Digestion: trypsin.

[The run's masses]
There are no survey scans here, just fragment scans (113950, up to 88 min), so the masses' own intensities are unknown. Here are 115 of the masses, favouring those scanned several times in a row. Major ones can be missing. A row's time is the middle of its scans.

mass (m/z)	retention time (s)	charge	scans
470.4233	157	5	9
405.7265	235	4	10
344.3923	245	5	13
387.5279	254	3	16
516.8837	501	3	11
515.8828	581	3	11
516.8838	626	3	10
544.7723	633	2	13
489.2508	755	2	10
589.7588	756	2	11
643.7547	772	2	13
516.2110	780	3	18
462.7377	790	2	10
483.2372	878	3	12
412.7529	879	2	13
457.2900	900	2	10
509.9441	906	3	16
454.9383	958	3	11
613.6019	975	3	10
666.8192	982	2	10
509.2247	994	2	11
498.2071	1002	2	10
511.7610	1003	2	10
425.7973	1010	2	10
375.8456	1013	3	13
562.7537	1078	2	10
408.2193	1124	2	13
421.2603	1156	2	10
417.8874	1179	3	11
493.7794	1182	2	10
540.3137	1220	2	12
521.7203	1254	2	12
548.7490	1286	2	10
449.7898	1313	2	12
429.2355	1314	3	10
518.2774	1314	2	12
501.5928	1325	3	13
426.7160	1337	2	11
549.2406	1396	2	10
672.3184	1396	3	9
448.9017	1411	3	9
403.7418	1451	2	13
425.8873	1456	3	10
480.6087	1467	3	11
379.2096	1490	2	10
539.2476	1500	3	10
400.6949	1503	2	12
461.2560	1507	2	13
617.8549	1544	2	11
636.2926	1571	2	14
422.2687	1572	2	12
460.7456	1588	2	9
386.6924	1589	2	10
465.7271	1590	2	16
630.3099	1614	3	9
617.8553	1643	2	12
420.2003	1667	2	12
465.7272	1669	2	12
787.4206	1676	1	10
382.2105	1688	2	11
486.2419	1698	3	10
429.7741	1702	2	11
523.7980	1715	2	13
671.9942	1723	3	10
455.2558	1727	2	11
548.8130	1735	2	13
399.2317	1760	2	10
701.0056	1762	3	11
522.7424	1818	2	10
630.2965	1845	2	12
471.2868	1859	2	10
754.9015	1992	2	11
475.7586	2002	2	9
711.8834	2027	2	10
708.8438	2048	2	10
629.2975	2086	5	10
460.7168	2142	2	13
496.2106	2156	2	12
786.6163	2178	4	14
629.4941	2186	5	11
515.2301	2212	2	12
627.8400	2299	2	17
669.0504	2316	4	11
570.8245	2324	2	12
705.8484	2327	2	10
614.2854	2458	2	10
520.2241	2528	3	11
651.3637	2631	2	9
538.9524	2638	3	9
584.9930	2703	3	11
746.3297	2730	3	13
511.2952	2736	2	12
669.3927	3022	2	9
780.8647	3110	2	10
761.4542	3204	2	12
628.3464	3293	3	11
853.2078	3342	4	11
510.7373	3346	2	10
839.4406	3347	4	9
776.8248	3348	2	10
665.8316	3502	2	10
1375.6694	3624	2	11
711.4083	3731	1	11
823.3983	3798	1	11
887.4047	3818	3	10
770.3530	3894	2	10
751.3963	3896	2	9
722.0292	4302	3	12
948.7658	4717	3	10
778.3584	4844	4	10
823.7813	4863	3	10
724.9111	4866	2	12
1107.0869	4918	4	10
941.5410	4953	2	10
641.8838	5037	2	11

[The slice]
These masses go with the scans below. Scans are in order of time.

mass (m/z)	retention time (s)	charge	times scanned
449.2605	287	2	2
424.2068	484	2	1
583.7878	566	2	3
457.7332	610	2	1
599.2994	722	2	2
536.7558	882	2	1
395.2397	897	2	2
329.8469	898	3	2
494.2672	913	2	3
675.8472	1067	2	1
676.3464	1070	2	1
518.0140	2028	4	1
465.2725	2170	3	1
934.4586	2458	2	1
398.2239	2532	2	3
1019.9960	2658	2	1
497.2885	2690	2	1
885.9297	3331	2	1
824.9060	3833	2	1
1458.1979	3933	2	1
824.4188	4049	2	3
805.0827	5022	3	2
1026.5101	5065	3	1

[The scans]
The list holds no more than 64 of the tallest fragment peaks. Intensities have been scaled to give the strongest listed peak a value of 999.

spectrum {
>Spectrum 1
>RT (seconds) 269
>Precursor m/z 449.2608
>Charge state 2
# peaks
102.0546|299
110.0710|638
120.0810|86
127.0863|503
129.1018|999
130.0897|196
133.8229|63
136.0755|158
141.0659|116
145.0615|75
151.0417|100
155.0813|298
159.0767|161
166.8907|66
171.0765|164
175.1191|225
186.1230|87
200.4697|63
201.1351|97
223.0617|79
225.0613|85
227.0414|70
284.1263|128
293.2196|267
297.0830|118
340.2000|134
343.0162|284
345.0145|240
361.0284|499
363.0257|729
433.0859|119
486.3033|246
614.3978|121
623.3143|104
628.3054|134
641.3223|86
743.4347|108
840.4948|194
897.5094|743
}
Fragment annotation: 486.3033 [y4]; 614.3978 [y5]; 743.4347 [y6]; 840.4948 [y7]; 155.0813 [b2]; 284.1263 [b3]; 623.3143 [b6]; 129.1018 [y1-H2O]; 127.0863 [a2]; 897.5094 [precursor]; 102.0546 [imm(E)]
Possible peptides:
- GPEKPNKK	secure

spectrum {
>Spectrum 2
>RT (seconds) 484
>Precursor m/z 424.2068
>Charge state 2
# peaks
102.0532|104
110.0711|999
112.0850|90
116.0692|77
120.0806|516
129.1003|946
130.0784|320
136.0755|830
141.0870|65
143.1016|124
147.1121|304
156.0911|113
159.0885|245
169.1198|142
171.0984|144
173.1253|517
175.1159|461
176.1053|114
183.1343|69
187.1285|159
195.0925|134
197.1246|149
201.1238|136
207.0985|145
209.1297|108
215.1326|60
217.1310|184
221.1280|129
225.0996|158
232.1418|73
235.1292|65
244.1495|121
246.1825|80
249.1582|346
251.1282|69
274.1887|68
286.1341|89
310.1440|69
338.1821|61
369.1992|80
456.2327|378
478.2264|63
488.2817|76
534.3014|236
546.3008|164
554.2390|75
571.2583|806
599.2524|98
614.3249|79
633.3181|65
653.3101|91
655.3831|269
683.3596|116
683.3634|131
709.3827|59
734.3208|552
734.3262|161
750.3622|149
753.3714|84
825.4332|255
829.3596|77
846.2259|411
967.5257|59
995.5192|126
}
Fragment annotation: 175.1159 [y1]; 232.1418 [y2]; 369.1992 [y3]; 456.2327 [y4]; 571.2583 [y5]; 286.1341 [y5²⁺]; 734.3208 [y6]; 554.2390 [y5-NH3]; 249.1582 [a2]; 110.0711 [imm(H)]; 136.0755 [imm(Y)]
Possible peptides:
- LYDSHGR	secure

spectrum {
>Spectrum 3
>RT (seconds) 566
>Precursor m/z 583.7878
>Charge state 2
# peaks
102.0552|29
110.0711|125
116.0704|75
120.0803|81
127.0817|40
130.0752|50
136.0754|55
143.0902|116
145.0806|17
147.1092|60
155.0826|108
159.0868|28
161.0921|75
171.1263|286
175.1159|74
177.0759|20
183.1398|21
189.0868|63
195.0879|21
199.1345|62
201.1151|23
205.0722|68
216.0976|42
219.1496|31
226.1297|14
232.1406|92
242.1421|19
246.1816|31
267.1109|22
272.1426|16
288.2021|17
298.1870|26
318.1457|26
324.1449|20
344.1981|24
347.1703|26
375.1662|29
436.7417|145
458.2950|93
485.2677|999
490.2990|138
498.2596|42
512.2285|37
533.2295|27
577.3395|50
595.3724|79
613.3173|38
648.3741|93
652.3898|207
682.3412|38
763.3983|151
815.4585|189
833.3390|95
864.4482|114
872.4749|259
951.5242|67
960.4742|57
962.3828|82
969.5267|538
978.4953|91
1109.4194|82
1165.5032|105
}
Fragment annotation: 246.1816 [y2]; 490.2990 [y4]; 577.3395 [y5]; 648.3741 [y6]; 763.3983 [y7]; 864.4482 [y8]; 978.4953 [y9]; 189.0868 [b2]; 960.4742 [y9-H2O]; 161.0921 [a2]; 120.0803 [imm(F)]
Possible peptides:
- STNTDASPFVK	secure

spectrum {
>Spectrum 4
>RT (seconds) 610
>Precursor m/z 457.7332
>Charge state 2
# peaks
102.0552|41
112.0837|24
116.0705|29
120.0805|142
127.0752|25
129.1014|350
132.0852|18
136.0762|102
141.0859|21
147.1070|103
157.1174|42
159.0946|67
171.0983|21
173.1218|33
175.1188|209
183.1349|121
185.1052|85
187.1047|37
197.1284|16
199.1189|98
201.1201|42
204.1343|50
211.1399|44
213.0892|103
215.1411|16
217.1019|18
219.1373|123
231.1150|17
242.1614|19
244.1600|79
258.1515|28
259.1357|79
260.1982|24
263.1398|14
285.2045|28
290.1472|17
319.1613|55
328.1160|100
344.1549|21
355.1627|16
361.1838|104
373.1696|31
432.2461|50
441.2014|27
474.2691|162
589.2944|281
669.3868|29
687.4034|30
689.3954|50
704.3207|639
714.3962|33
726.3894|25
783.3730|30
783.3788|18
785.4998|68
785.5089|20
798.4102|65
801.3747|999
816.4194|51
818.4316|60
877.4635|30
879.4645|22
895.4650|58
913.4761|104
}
Fragment annotation: 175.1188 [y1]; 290.1472 [y2]; 361.1838 [y3]; 474.2691 [y4]; 589.2944 [y5]; 704.3207 [y6]; 801.3747 [y7]; 441.2014 [b4]; 344.1549 [y3-NH3]; 783.3730 [y7-H2O]; 213.0892 [PD internal]; 328.1160 [PDD internal]
Possible peptides:
- LPDDIADR	secure

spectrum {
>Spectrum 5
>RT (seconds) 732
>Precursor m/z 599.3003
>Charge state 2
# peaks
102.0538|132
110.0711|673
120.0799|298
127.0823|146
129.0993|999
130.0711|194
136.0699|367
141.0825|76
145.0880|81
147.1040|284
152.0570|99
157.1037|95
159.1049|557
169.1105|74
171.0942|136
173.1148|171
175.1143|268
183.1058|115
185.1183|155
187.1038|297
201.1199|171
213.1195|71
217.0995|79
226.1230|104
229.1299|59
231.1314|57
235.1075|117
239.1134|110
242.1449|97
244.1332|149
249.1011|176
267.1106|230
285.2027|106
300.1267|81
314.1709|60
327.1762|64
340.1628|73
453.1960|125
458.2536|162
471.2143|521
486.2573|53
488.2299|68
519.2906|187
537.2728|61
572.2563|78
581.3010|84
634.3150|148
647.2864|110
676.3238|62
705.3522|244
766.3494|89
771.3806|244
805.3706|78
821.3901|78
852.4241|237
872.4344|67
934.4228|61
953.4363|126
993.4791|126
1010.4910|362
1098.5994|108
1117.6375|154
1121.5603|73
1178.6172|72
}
Fragment annotation: 519.2906 [y5]; 634.3150 [y6]; 705.3522 [y7]; 852.4241 [y8]; 1010.4910 [y10]; 244.1332 [b3]; 993.4791 [y10-NH3]; 226.1230 [b3-H2O]; 120.0799 [imm(F)]
Possible peptides:
- SVGTFADGTSVR with an M+1 precursor	secure

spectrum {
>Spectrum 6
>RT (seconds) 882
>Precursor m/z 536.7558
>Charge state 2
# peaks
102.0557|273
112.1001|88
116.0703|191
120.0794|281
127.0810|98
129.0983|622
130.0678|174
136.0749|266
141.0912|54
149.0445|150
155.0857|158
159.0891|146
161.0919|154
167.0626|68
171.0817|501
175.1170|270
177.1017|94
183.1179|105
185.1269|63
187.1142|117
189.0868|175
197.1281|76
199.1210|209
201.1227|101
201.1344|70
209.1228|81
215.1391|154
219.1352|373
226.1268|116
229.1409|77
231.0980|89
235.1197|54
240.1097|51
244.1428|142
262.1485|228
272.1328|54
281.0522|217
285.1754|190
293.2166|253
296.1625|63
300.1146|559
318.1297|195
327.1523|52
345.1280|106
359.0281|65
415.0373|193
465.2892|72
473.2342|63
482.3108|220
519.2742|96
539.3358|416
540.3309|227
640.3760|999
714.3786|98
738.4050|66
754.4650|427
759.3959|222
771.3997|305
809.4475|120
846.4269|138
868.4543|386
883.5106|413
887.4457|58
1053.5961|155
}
Fragment annotation: 738.4050 [y6]; 809.4475 [y7]; 102.0557 [imm(E)]; 136.0749 [imm(Y)]
Possible peptides:
- DM[Oxidation]AYVESLK with an M+1 precursor	outside chance

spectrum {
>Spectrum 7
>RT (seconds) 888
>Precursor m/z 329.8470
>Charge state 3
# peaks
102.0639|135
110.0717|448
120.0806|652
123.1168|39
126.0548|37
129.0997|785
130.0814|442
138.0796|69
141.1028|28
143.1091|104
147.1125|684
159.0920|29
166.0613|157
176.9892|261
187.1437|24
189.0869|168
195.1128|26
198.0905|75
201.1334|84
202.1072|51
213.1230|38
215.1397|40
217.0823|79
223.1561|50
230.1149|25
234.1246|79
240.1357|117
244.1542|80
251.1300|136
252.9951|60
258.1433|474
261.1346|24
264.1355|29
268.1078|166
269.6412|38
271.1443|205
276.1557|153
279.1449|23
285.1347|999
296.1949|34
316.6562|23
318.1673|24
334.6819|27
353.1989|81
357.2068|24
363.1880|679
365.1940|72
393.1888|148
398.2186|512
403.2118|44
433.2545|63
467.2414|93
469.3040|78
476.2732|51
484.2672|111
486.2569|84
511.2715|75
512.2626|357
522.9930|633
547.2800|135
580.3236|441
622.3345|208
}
Fragment annotation: 147.1125 [y1]; 276.1557 [y2]; 363.1880 [y3]; 476.2732 [y4]; 285.1347 [b2]; 398.2186 [b3]; 512.2626 [b4]; 258.1433 [y2-H2O]; 484.2672 [a4]; 189.0869 [SE-CO internal]; 217.0823 [SE internal]; 365.1940 [HLN internal]; 110.0717 [imm(H)]; 120.0806 [imm(F)]
Possible peptides:
- FHLNLSEK	secure

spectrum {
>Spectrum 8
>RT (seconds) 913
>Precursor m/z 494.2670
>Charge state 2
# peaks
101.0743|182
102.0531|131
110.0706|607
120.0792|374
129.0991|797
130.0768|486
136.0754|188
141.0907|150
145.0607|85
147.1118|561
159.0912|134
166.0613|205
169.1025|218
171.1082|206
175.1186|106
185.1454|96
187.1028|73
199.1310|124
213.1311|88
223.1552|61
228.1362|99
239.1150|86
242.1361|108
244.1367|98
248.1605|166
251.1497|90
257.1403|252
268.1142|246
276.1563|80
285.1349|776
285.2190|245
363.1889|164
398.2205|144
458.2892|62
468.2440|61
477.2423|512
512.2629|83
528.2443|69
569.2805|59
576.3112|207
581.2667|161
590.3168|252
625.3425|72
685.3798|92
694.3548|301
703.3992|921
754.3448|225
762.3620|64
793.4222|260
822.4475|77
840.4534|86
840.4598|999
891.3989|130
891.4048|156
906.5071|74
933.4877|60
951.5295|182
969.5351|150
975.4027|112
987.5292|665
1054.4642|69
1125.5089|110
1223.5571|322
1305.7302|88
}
Same neutral mass as scan 7, at another charge and at about the same time. Shared peaks include that scan's b2, b3, b4, y1, y2 and y3.
Fragment annotation: 147.1118 [y1]; 276.1563 [y2]; 363.1889 [y3]; 590.3168 [y5]; 703.3992 [y6]; 840.4598 [y7]; 285.1349 [b2]; 398.2205 [b3]; 512.2629 [b4]; 625.3425 [b5]; 822.4475 [y7-H2O]; 257.1403 [a2]; 987.5292 [precursor]; 223.1552 [HL-CO internal]; 228.1362 [LN internal]; 251.1497 [HL internal]; 110.0706 [imm(H)]; 120.0792 [imm(F)]
Possible peptides:
- FHLNLSEK	secure

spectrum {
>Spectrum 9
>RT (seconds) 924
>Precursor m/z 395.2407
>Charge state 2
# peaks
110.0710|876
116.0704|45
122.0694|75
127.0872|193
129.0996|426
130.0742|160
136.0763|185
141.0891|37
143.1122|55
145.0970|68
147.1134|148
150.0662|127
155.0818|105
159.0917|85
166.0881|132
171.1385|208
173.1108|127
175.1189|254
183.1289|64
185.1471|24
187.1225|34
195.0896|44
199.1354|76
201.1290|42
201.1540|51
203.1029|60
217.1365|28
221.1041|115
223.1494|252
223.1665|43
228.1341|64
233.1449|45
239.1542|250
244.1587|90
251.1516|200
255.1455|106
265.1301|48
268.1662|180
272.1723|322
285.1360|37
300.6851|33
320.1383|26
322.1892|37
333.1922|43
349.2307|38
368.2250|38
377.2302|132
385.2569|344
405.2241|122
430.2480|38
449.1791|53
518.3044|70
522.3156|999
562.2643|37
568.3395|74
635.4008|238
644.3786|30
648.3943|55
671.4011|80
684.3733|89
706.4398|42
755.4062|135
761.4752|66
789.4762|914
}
Fragment annotation: 175.1189 [y1]; 272.1723 [y2]; 385.2569 [y3]; 522.3156 [y4]; 635.4008 [y5]; 155.0818 [b2]; 268.1662 [b3]; 405.2241 [b4]; 518.3044 [b5]; 255.1455 [y2-NH3]; 127.0872 [a2]; 377.2302 [a4]; 789.4762 [precursor]; 251.1516 [IH internal]; 110.0710 [imm(H)]
Possible peptides:
- PGIHIPR	uncertain
- PIGHIPR	outside chance
These differ by one swap of neighbours.

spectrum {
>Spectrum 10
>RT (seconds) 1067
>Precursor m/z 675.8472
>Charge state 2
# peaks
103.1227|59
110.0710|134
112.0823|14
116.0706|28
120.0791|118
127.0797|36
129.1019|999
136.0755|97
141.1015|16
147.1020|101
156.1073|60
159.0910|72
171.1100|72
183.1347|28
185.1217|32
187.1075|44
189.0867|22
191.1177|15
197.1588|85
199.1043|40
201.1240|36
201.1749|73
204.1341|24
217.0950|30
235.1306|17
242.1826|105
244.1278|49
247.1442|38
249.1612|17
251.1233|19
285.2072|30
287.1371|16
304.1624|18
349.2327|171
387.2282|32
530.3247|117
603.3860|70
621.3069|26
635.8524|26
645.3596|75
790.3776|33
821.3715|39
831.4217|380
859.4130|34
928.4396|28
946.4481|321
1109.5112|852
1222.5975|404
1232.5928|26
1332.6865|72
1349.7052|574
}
Fragment annotation: 304.1624 [y2]; 530.3247 [y4]; 645.3596 [y5]; 831.4217 [y7]; 946.4481 [y8]; 1109.5112 [y9]; 1222.5975 [y10]; 242.1826 [b2]; 821.3715 [b7]; 287.1371 [y2-NH3]; 928.4396 [y8-H2O]; 136.0755 [imm(Y)]
Possible peptides:
- KLYDGEDIIER	secure

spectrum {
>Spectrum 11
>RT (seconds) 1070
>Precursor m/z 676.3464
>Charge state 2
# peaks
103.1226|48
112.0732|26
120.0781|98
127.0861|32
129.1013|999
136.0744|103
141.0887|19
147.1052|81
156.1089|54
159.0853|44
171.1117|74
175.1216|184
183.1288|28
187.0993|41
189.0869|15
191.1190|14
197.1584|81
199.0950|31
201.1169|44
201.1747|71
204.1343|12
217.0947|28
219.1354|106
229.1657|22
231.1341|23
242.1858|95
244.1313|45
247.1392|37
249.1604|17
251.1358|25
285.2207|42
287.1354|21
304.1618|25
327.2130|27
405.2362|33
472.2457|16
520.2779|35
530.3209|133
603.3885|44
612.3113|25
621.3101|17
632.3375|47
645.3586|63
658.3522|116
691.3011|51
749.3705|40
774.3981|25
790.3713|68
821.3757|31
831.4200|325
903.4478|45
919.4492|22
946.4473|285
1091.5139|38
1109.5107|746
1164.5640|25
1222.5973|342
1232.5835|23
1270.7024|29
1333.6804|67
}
Fragment annotation: 175.1216 [y1]; 304.1618 [y2]; 645.3586 [y5]; 774.3981 [y6]; 831.4200 [y7]; 946.4473 [y8]; 1109.5107 [y9]; 1222.5973 [y10]; 242.1858 [b2]; 520.2779 [b4]; 821.3757 [b7]; 287.1354 [y2-NH3]; 1091.5139 [y9-H2O]; 136.0744 [imm(Y)]
Possible peptides:
- KLYDGEDIIER with an M+1 precursor	secure

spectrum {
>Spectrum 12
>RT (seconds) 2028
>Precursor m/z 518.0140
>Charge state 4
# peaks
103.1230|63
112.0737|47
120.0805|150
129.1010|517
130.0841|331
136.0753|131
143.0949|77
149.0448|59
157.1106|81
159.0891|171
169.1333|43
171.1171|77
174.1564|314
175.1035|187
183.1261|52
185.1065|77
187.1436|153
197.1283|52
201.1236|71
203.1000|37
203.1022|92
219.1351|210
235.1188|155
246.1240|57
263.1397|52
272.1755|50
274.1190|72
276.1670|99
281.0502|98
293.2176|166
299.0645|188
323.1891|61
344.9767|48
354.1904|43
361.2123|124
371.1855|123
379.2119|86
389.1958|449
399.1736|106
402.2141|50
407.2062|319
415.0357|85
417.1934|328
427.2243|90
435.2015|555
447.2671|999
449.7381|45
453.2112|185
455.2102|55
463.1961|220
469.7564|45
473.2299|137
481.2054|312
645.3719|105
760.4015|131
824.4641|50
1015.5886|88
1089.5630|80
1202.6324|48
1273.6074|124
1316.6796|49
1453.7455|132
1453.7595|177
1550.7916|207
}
Fragment annotation: 645.3719 [y5]; 323.1891 [y5²⁺]; 1089.5630 [y9]; 1202.6324 [y10]; 1316.6796 [y11]; 1453.7455 [y12]; 1550.7916 [y13]; 203.1022 [b2]; 129.1010 [y1-H2O]; 130.0841 [y1-NH3]; 120.0805 [imm(F)]
Possible peptides:
- TTISDPHNIDETVHFTLK with an M+1 precursor	probable

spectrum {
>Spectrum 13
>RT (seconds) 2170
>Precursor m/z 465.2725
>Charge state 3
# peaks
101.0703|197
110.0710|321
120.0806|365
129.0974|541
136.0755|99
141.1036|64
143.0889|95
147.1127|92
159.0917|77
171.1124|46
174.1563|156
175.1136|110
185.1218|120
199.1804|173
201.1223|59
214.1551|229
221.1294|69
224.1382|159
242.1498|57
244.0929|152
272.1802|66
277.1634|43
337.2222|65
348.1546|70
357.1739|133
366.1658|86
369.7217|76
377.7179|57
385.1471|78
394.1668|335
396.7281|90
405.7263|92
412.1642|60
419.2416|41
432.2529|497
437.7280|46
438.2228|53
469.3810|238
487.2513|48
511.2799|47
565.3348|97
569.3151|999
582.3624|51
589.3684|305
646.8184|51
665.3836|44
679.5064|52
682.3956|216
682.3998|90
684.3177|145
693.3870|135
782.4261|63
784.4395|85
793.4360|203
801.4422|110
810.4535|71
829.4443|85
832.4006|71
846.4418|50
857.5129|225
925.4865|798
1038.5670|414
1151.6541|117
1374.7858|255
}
Fragment annotation: 432.2529 [y4]; 569.3151 [y5]; 682.3998 [y6]; 810.4535 [y7]; 925.4865 [y8]; 1038.5670 [y9]; 1151.6541 [y10]; 242.1498 [b2]; 793.4360 [y7-NH3]; 396.7281 [y7-H2O²⁺]; 511.2799 [y9-NH3²⁺]; 224.1382 [b2-H2O]; 337.2222 [b3-H2O]; 565.3348 [b5-H2O]; 693.3870 [b6-H2O]; 101.0703 [a1]; 214.1551 [a2]; 201.1223 [SL internal]; 244.0929 [DQ internal]; 357.1739 [IDQ internal]; 110.0710 [imm(H)]
Possible peptides:
- QLIIDQLHGSLR with an M+1 precursor	secure

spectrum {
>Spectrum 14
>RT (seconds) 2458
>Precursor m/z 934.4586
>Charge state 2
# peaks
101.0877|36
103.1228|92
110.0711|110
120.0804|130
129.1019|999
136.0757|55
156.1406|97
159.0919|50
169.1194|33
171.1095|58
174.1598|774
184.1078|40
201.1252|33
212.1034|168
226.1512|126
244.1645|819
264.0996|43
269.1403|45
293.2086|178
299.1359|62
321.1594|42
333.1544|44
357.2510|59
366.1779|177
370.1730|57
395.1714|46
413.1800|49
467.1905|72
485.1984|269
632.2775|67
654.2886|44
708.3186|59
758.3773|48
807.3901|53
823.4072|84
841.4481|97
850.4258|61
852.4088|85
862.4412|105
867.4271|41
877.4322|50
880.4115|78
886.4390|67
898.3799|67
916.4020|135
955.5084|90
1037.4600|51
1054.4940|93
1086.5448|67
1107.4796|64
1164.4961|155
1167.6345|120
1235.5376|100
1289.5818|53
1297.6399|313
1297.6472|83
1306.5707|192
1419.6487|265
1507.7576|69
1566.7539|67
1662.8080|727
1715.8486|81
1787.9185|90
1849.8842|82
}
Fragment annotation: 244.1645 [y2]; 357.2510 [y3]; 841.4481 [y9]; 955.5084 [y10]; 1086.5448 [y11]; 1297.6399 [y13]; 1662.8080 [y17]; 129.1019 [y1-H2O]; 823.4072 [y17-NH3²⁺]; 366.1779 [PGPN internal]; 120.0804 [imm(F)]
Possible peptides:
- GFPGPNPNMNGPMGAAIPK with an M+1 precursor	probable

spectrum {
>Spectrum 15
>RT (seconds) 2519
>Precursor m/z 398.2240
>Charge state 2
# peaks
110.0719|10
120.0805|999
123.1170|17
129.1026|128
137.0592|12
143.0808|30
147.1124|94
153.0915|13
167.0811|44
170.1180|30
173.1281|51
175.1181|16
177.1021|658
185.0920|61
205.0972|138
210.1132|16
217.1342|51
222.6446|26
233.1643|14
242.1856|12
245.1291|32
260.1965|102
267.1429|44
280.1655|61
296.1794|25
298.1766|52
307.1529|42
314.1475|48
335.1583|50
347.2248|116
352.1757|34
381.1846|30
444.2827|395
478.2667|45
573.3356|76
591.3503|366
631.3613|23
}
Fragment annotation: 147.1124 [y1]; 260.1965 [y2]; 347.2248 [y3]; 444.2827 [y4]; 222.6446 [y4²⁺]; 591.3503 [y5]; 296.1794 [y5²⁺]; 205.0972 [b2]; 129.1026 [y1-H2O]; 242.1856 [y2-H2O]; 573.3356 [y5-H2O]; 177.1021 [a2]; 167.0811 [PS-H2O internal]; 185.0920 [PS internal]; 217.1342 [FP-CO internal]; 245.1291 [FP internal]; 280.1655 [PSL-H2O internal]; 298.1766 [PSL internal]; 120.0805 [imm(F)]
Possible peptides:
- GFFPSLK	secure

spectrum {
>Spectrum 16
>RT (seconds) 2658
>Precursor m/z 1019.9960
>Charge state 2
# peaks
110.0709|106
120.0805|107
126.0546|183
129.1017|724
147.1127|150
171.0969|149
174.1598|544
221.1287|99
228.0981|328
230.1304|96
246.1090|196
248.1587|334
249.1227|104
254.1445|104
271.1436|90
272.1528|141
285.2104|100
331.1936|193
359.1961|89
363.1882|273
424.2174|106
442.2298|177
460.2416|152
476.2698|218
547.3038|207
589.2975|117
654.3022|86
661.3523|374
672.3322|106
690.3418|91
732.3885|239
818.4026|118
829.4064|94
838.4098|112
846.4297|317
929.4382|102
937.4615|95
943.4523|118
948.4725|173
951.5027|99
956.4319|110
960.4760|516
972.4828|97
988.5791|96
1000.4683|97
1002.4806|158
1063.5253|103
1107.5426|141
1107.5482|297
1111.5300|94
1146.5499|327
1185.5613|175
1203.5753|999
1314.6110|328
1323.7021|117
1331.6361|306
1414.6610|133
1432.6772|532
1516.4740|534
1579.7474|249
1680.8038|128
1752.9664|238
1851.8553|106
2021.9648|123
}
Fragment annotation: 147.1127 [y1]; 248.1587 [y2]; 363.1882 [y3]; 476.2698 [y4]; 547.3038 [y5]; 661.3523 [y6]; 732.3885 [y7]; 846.4297 [y8]; 960.4760 [y9]; 1146.5499 [y10]; 1203.5753 [y11]; 1331.6361 [y12]; 1432.6772 [y13]; 1579.7474 [y14]; 1680.8038 [y15]; 246.1090 [b3]; 359.1961 [b4]; 460.2416 [b5]; 129.1017 [y1-H2O]; 829.4064 [y8-NH3]; 943.4523 [y9-NH3]; 1185.5613 [y11-H2O]; 1314.6110 [y12-NH3]; 1414.6610 [y13-H2O]; 228.0981 [b3-H2O]; 442.2298 [b5-H2O]; 589.2975 [b6-H2O]; 690.3418 [b7-H2O]; 818.4026 [b8-H2O]; 221.1287 [TF-CO internal]; 249.1227 [TF internal]; 120.0805 [imm(F)]
Possible peptides:
- STGLTFTQGWNNANALDTK	secure

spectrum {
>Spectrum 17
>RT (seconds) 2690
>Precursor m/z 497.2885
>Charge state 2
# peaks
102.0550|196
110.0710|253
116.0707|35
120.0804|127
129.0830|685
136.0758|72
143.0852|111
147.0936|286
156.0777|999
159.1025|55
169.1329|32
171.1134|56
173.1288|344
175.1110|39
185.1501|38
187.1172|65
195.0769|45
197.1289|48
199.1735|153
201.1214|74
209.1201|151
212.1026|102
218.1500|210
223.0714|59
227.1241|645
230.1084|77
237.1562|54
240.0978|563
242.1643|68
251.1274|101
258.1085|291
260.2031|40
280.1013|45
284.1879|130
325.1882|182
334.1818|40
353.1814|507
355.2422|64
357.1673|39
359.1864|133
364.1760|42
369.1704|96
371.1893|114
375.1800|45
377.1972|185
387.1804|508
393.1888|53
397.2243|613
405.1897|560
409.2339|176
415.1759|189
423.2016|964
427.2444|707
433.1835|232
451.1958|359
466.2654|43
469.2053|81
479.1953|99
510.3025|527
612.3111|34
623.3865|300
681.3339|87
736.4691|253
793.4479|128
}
Fragment annotation: 156.0777 [y1]; 397.2243 [y4]; 510.3025 [y5]; 623.3865 [y6]; 736.4691 [y7]; 258.1085 [b2]; 371.1893 [b3]; 240.0978 [b2-H2O]; 353.1814 [b3-H2O]; 466.2654 [b4-H2O]; 102.0550 [a1]; 110.0710 [imm(H)]
Possible peptides:
- EQLLLGLAH	secure

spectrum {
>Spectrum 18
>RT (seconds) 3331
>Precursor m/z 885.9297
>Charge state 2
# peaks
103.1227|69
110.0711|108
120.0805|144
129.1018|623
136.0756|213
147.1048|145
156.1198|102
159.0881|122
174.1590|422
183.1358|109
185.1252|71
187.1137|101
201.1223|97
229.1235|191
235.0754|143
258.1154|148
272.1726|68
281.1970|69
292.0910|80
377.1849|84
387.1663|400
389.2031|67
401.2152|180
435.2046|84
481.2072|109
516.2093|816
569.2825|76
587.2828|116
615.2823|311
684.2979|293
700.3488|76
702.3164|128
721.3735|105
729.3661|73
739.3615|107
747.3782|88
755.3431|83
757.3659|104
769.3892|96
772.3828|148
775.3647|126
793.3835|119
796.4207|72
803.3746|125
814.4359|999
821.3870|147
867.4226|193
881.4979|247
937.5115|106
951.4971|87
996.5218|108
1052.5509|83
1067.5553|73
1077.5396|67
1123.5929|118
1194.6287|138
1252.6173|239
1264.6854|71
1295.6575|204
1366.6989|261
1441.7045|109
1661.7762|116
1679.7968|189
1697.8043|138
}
Fragment annotation: 401.2152 [y3]; 937.5115 [y7]; 1052.5509 [y8]; 1123.5929 [y9]; 1194.6287 [y10]; 1295.6575 [y11]; 1366.6989 [y12]; 235.0754 [b2]; 292.0910 [b3]; 387.1663 [b4-H2O]; 120.0805 [imm(F)]; 136.0756 [imm(Y)]
Possible peptides:
- M[Oxidation]SGIATAADYIFIPER	probable

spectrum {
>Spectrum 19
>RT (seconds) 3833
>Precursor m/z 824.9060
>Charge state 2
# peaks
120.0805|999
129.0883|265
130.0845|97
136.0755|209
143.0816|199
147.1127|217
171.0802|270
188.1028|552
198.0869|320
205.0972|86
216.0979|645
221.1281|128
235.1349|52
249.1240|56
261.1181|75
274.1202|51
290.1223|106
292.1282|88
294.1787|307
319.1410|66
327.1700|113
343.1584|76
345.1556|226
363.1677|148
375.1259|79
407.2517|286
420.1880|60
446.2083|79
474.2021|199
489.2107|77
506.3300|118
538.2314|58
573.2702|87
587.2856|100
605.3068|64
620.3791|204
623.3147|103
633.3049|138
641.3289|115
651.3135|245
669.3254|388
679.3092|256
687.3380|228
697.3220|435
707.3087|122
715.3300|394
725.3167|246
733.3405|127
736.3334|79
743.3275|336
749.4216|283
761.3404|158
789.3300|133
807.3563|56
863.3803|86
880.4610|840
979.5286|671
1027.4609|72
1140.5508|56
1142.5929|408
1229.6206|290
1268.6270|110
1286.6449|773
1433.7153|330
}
Fragment annotation: 147.1127 [y1]; 294.1787 [y2]; 506.3300 [y4]; 620.3791 [y5]; 749.4216 [y6]; 880.4610 [y7]; 979.5286 [y8]; 1142.5929 [y9]; 1229.6206 [y10]; 1286.6449 [y11]; 1433.7153 [y12]; 216.0979 [b2]; 363.1677 [b3]; 420.1880 [b4]; 130.0845 [y1-NH3]; 1268.6270 [y11-H2O]; 198.0869 [b2-H2O]; 345.1556 [b3-H2O]; 489.2107 [b5-H2O]; 188.1028 [a2]; 205.0972 [FG internal]; 221.1281 [TF-CO internal]; 249.1240 [TF internal]; 274.1202 [FGS-H2O internal]; 292.1282 [FGS internal]; 343.1584 [ENV internal]; 474.2021 [VMEN internal]; 120.0805 [imm(F)]; 136.0755 [imm(Y)]
Possible peptides:
- NTFGSYVMENVLFK	secure

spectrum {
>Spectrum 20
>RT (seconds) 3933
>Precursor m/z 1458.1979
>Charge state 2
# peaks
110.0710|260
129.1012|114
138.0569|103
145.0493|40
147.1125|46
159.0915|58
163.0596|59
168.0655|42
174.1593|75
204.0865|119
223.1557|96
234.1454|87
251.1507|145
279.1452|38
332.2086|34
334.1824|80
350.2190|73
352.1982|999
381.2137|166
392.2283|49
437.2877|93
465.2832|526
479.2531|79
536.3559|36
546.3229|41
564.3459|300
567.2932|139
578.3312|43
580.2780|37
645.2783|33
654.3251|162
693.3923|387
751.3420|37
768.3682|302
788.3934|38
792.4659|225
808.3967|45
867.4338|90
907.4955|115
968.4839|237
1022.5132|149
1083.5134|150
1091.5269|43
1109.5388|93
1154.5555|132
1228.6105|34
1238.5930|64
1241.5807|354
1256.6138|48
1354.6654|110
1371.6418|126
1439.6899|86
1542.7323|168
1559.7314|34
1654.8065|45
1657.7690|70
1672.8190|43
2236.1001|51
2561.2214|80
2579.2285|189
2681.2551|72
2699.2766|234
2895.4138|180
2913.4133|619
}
Fragment annotation: 147.1125 [y1]; 234.1454 [y2]; 381.2137 [y3]; 567.2932 [y4]; 654.3251 [y5]; 768.3682 [y6]; 867.4338 [y7]; 968.4839 [y8]; 1083.5134 [y9]; 1154.5555 [y10]; 1241.5807 [y11]; 1354.6654 [y12]; 1542.7323 [y14]; 1657.7690 [y15]; 2699.2766 [y24]; 352.1982 [b3]; 465.2832 [b4]; 564.3459 [b5]; 693.3923 [b6]; 792.4659 [b7]; 907.4955 [b8]; 1022.5132 [b9]; 1109.5388 [b10]; 1256.6138 [b11]; 1371.6418 [b12]; 1559.7314 [b14]; 1672.8190 [b15]; 129.1012 [y1-H2O]; 751.3420 [y6-NH3]; 2681.2551 [y24-H2O]; 1091.5269 [b10-H2O]; 1238.5930 [b11-H2O]; 1654.8065 [b15-H2O]; 437.2877 [a4]; 536.3559 [a5]; 223.1557 [IH-CO internal]; 251.1507 [IH internal]; 350.2190 [HIV internal]; 110.0710 [imm(H)]; 159.0915 [imm(W)]
Possible peptides:
- TIHIVEVDDSFDSTISADTVNSWFSK with an M+2 precursor	secure

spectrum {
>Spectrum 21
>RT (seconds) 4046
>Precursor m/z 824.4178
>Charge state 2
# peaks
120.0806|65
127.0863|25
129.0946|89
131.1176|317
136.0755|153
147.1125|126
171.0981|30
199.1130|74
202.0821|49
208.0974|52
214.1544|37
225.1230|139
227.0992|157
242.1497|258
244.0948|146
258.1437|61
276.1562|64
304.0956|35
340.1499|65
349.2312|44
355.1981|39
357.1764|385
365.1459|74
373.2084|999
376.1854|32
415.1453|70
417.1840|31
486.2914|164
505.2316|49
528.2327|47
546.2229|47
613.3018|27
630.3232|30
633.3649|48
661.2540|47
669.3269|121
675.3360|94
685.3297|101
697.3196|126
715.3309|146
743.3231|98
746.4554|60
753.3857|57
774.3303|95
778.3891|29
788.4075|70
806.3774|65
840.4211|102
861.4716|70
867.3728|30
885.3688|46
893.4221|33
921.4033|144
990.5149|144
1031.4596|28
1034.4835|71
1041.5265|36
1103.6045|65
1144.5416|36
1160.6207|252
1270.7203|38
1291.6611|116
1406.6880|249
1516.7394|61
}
Fragment annotation: 147.1125 [y1]; 276.1562 [y2]; 373.2084 [y3]; 486.2914 [y4]; 633.3649 [y5]; 861.4716 [y7]; 990.5149 [y8]; 1103.6045 [y9]; 1160.6207 [y10]; 1291.6611 [y11]; 1406.6880 [y12]; 242.1497 [b2]; 357.1764 [b3]; 258.1437 [y2-H2O]; 355.1981 [y3-H2O]; 1516.7394 [y13-H2O]; 225.1230 [b2-NH3]; 340.1499 [b3-NH3]; 885.3688 [b8-NH3]; 1144.5416 [b10-H2O]; 214.1544 [a2]; 244.0948 [QD internal]; 304.0956 [DMG internal]; 376.1854 [DLF internal]; 505.2316 [EDLF internal]; 120.0806 [imm(F)]
Possible peptides:
- LQDMGLEDLFIPEK	secure

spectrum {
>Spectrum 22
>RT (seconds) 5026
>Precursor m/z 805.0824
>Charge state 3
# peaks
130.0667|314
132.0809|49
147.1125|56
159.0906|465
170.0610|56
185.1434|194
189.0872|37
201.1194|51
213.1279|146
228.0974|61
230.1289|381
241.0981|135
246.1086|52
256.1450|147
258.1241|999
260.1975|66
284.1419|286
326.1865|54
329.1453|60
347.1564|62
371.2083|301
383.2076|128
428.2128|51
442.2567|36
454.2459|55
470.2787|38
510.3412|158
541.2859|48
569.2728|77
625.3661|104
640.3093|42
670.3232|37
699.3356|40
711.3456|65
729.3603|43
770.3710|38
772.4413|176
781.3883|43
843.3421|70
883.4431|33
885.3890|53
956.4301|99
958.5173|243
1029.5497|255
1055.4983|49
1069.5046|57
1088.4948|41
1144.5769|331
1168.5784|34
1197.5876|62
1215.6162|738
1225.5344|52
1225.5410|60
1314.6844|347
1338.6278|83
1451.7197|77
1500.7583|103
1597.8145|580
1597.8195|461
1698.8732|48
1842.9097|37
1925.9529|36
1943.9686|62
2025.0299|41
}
Fragment annotation: 147.1125 [y1]; 260.1975 [y2]; 510.3412 [y4]; 625.3661 [y5]; 772.4413 [y6]; 958.5173 [y7]; 1029.5497 [y8]; 1144.5769 [y9]; 1215.6162 [y10]; 1314.6844 [y11]; 1500.7583 [y12]; 1597.8145 [y13]; 1698.8732 [y14]; 1842.9097 [y16]; 1943.9686 [y17]; 258.1241 [b2]; 371.2083 [b3]; 470.2787 [b4]; 1925.9529 [y17-H2O]; 2025.0299 [y18-H2O]; 230.1289 [a2]; 189.0872 [TS internal]; 228.0974 [TSG-H2O internal]; 246.1086 [TSG internal]; 256.1450 [PW-CO internal]; 284.1419 [PW internal]; 347.1564 [TSGT internal]; 383.2076 [PWV internal]; 454.2459 [PWVA internal]; 569.2728 [PWVAD internal]; 640.3093 [PWVADA internal]; 159.0906 [imm(W)]
Possible peptides:
- WAIVTSGTPWVADAWFDHILK	secure

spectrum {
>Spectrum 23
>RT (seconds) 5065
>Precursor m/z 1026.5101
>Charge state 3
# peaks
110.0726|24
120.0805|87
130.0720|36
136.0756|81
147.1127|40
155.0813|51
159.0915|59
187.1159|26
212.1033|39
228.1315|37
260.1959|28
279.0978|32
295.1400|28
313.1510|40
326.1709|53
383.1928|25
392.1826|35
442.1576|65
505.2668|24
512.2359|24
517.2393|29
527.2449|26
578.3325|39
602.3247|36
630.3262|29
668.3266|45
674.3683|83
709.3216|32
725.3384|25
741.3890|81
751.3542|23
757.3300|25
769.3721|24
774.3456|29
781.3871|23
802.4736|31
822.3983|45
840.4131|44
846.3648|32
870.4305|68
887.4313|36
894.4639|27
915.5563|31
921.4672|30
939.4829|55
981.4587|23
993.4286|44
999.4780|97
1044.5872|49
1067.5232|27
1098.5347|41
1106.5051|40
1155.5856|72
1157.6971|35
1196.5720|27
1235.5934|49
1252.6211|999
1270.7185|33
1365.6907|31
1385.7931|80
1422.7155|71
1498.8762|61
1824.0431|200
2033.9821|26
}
Fragment annotation: 147.1127 [y1]; 260.1959 [y2]; 578.3325 [y5]; 741.3890 [y6]; 870.4305 [y7]; 999.4780 [y8]; 1098.5347 [y9]; 1155.5856 [y10]; 1252.6211 [y11]; 1365.6907 [y12]; 1422.7155 [y13]; 279.0978 [b2]; 442.1576 [b3]; 668.3266 [b5]; 769.3721 [b6]; 840.4131 [b7]; 939.4829 [b8]; 1067.5232 [b10]; 1196.5720 [b11]; 981.4587 [y8-H2O]; 1235.5934 [y11-NH3]; 751.3542 [b6-H2O]; 822.3983 [b7-H2O]; 921.4672 [b8-H2O]; 155.0813 [PG internal]; 212.1033 [PN internal]; 228.1315 [AVG internal]; 295.1400 [PNT-H2O internal]; 313.1510 [PNT internal]; 383.1928 [PGVE internal]; 392.1826 [DYL internal]; 505.2668 [DYLL internal]; 512.2359 [PGVEE internal]; 517.2393 [PNTFG internal]; 630.3262 [PNTFGI internal]; 120.0805 [imm(F)]; 136.0756 [imm(Y)]
Possible peptides:
- YDYLLTAVGAEPNTFGIPGVEEYGNFLK	secure

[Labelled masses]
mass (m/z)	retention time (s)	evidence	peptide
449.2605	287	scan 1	GPEKPNKK
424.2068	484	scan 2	LYDSHGR
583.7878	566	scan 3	STNTDASPFVK
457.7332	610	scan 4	LPDDIADR
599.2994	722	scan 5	SVGTFADGTSVR with an M+1 precursor
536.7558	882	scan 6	DM[Oxidation]AYVESLK with an M+1 precursor (only a guess)
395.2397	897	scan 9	PGIHIPR (only a guess)
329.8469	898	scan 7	FHLNLSEK
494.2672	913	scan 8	FHLNLSEK
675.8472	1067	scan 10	KLYDGEDIIER
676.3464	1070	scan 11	KLYDGEDIIER with an M+1 precursor
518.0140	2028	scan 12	TTISDPHNIDETVHFTLK with an M+1 precursor
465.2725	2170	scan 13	QLIIDQLHGSLR with an M+1 precursor
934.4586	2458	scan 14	GFPGPNPNMNGPMGAAIPK with an M+1 precursor
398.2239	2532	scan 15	GFFPSLK
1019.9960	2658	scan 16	STGLTFTQGWNNANALDTK
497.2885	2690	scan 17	EQLLLGLAH
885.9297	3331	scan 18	M[Oxidation]SGIATAADYIFIPER
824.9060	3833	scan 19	NTFGSYVMENVLFK
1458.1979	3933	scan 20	TIHIVEVDDSFDSTISADTVNSWFSK with an M+2 precursor
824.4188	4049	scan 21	LQDMGLEDLFIPEK
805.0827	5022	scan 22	WAIVTSGTPWVADAWFDHILK
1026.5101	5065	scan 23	YDYLLTAVGAEPNTFGIPGVEEYGNFLK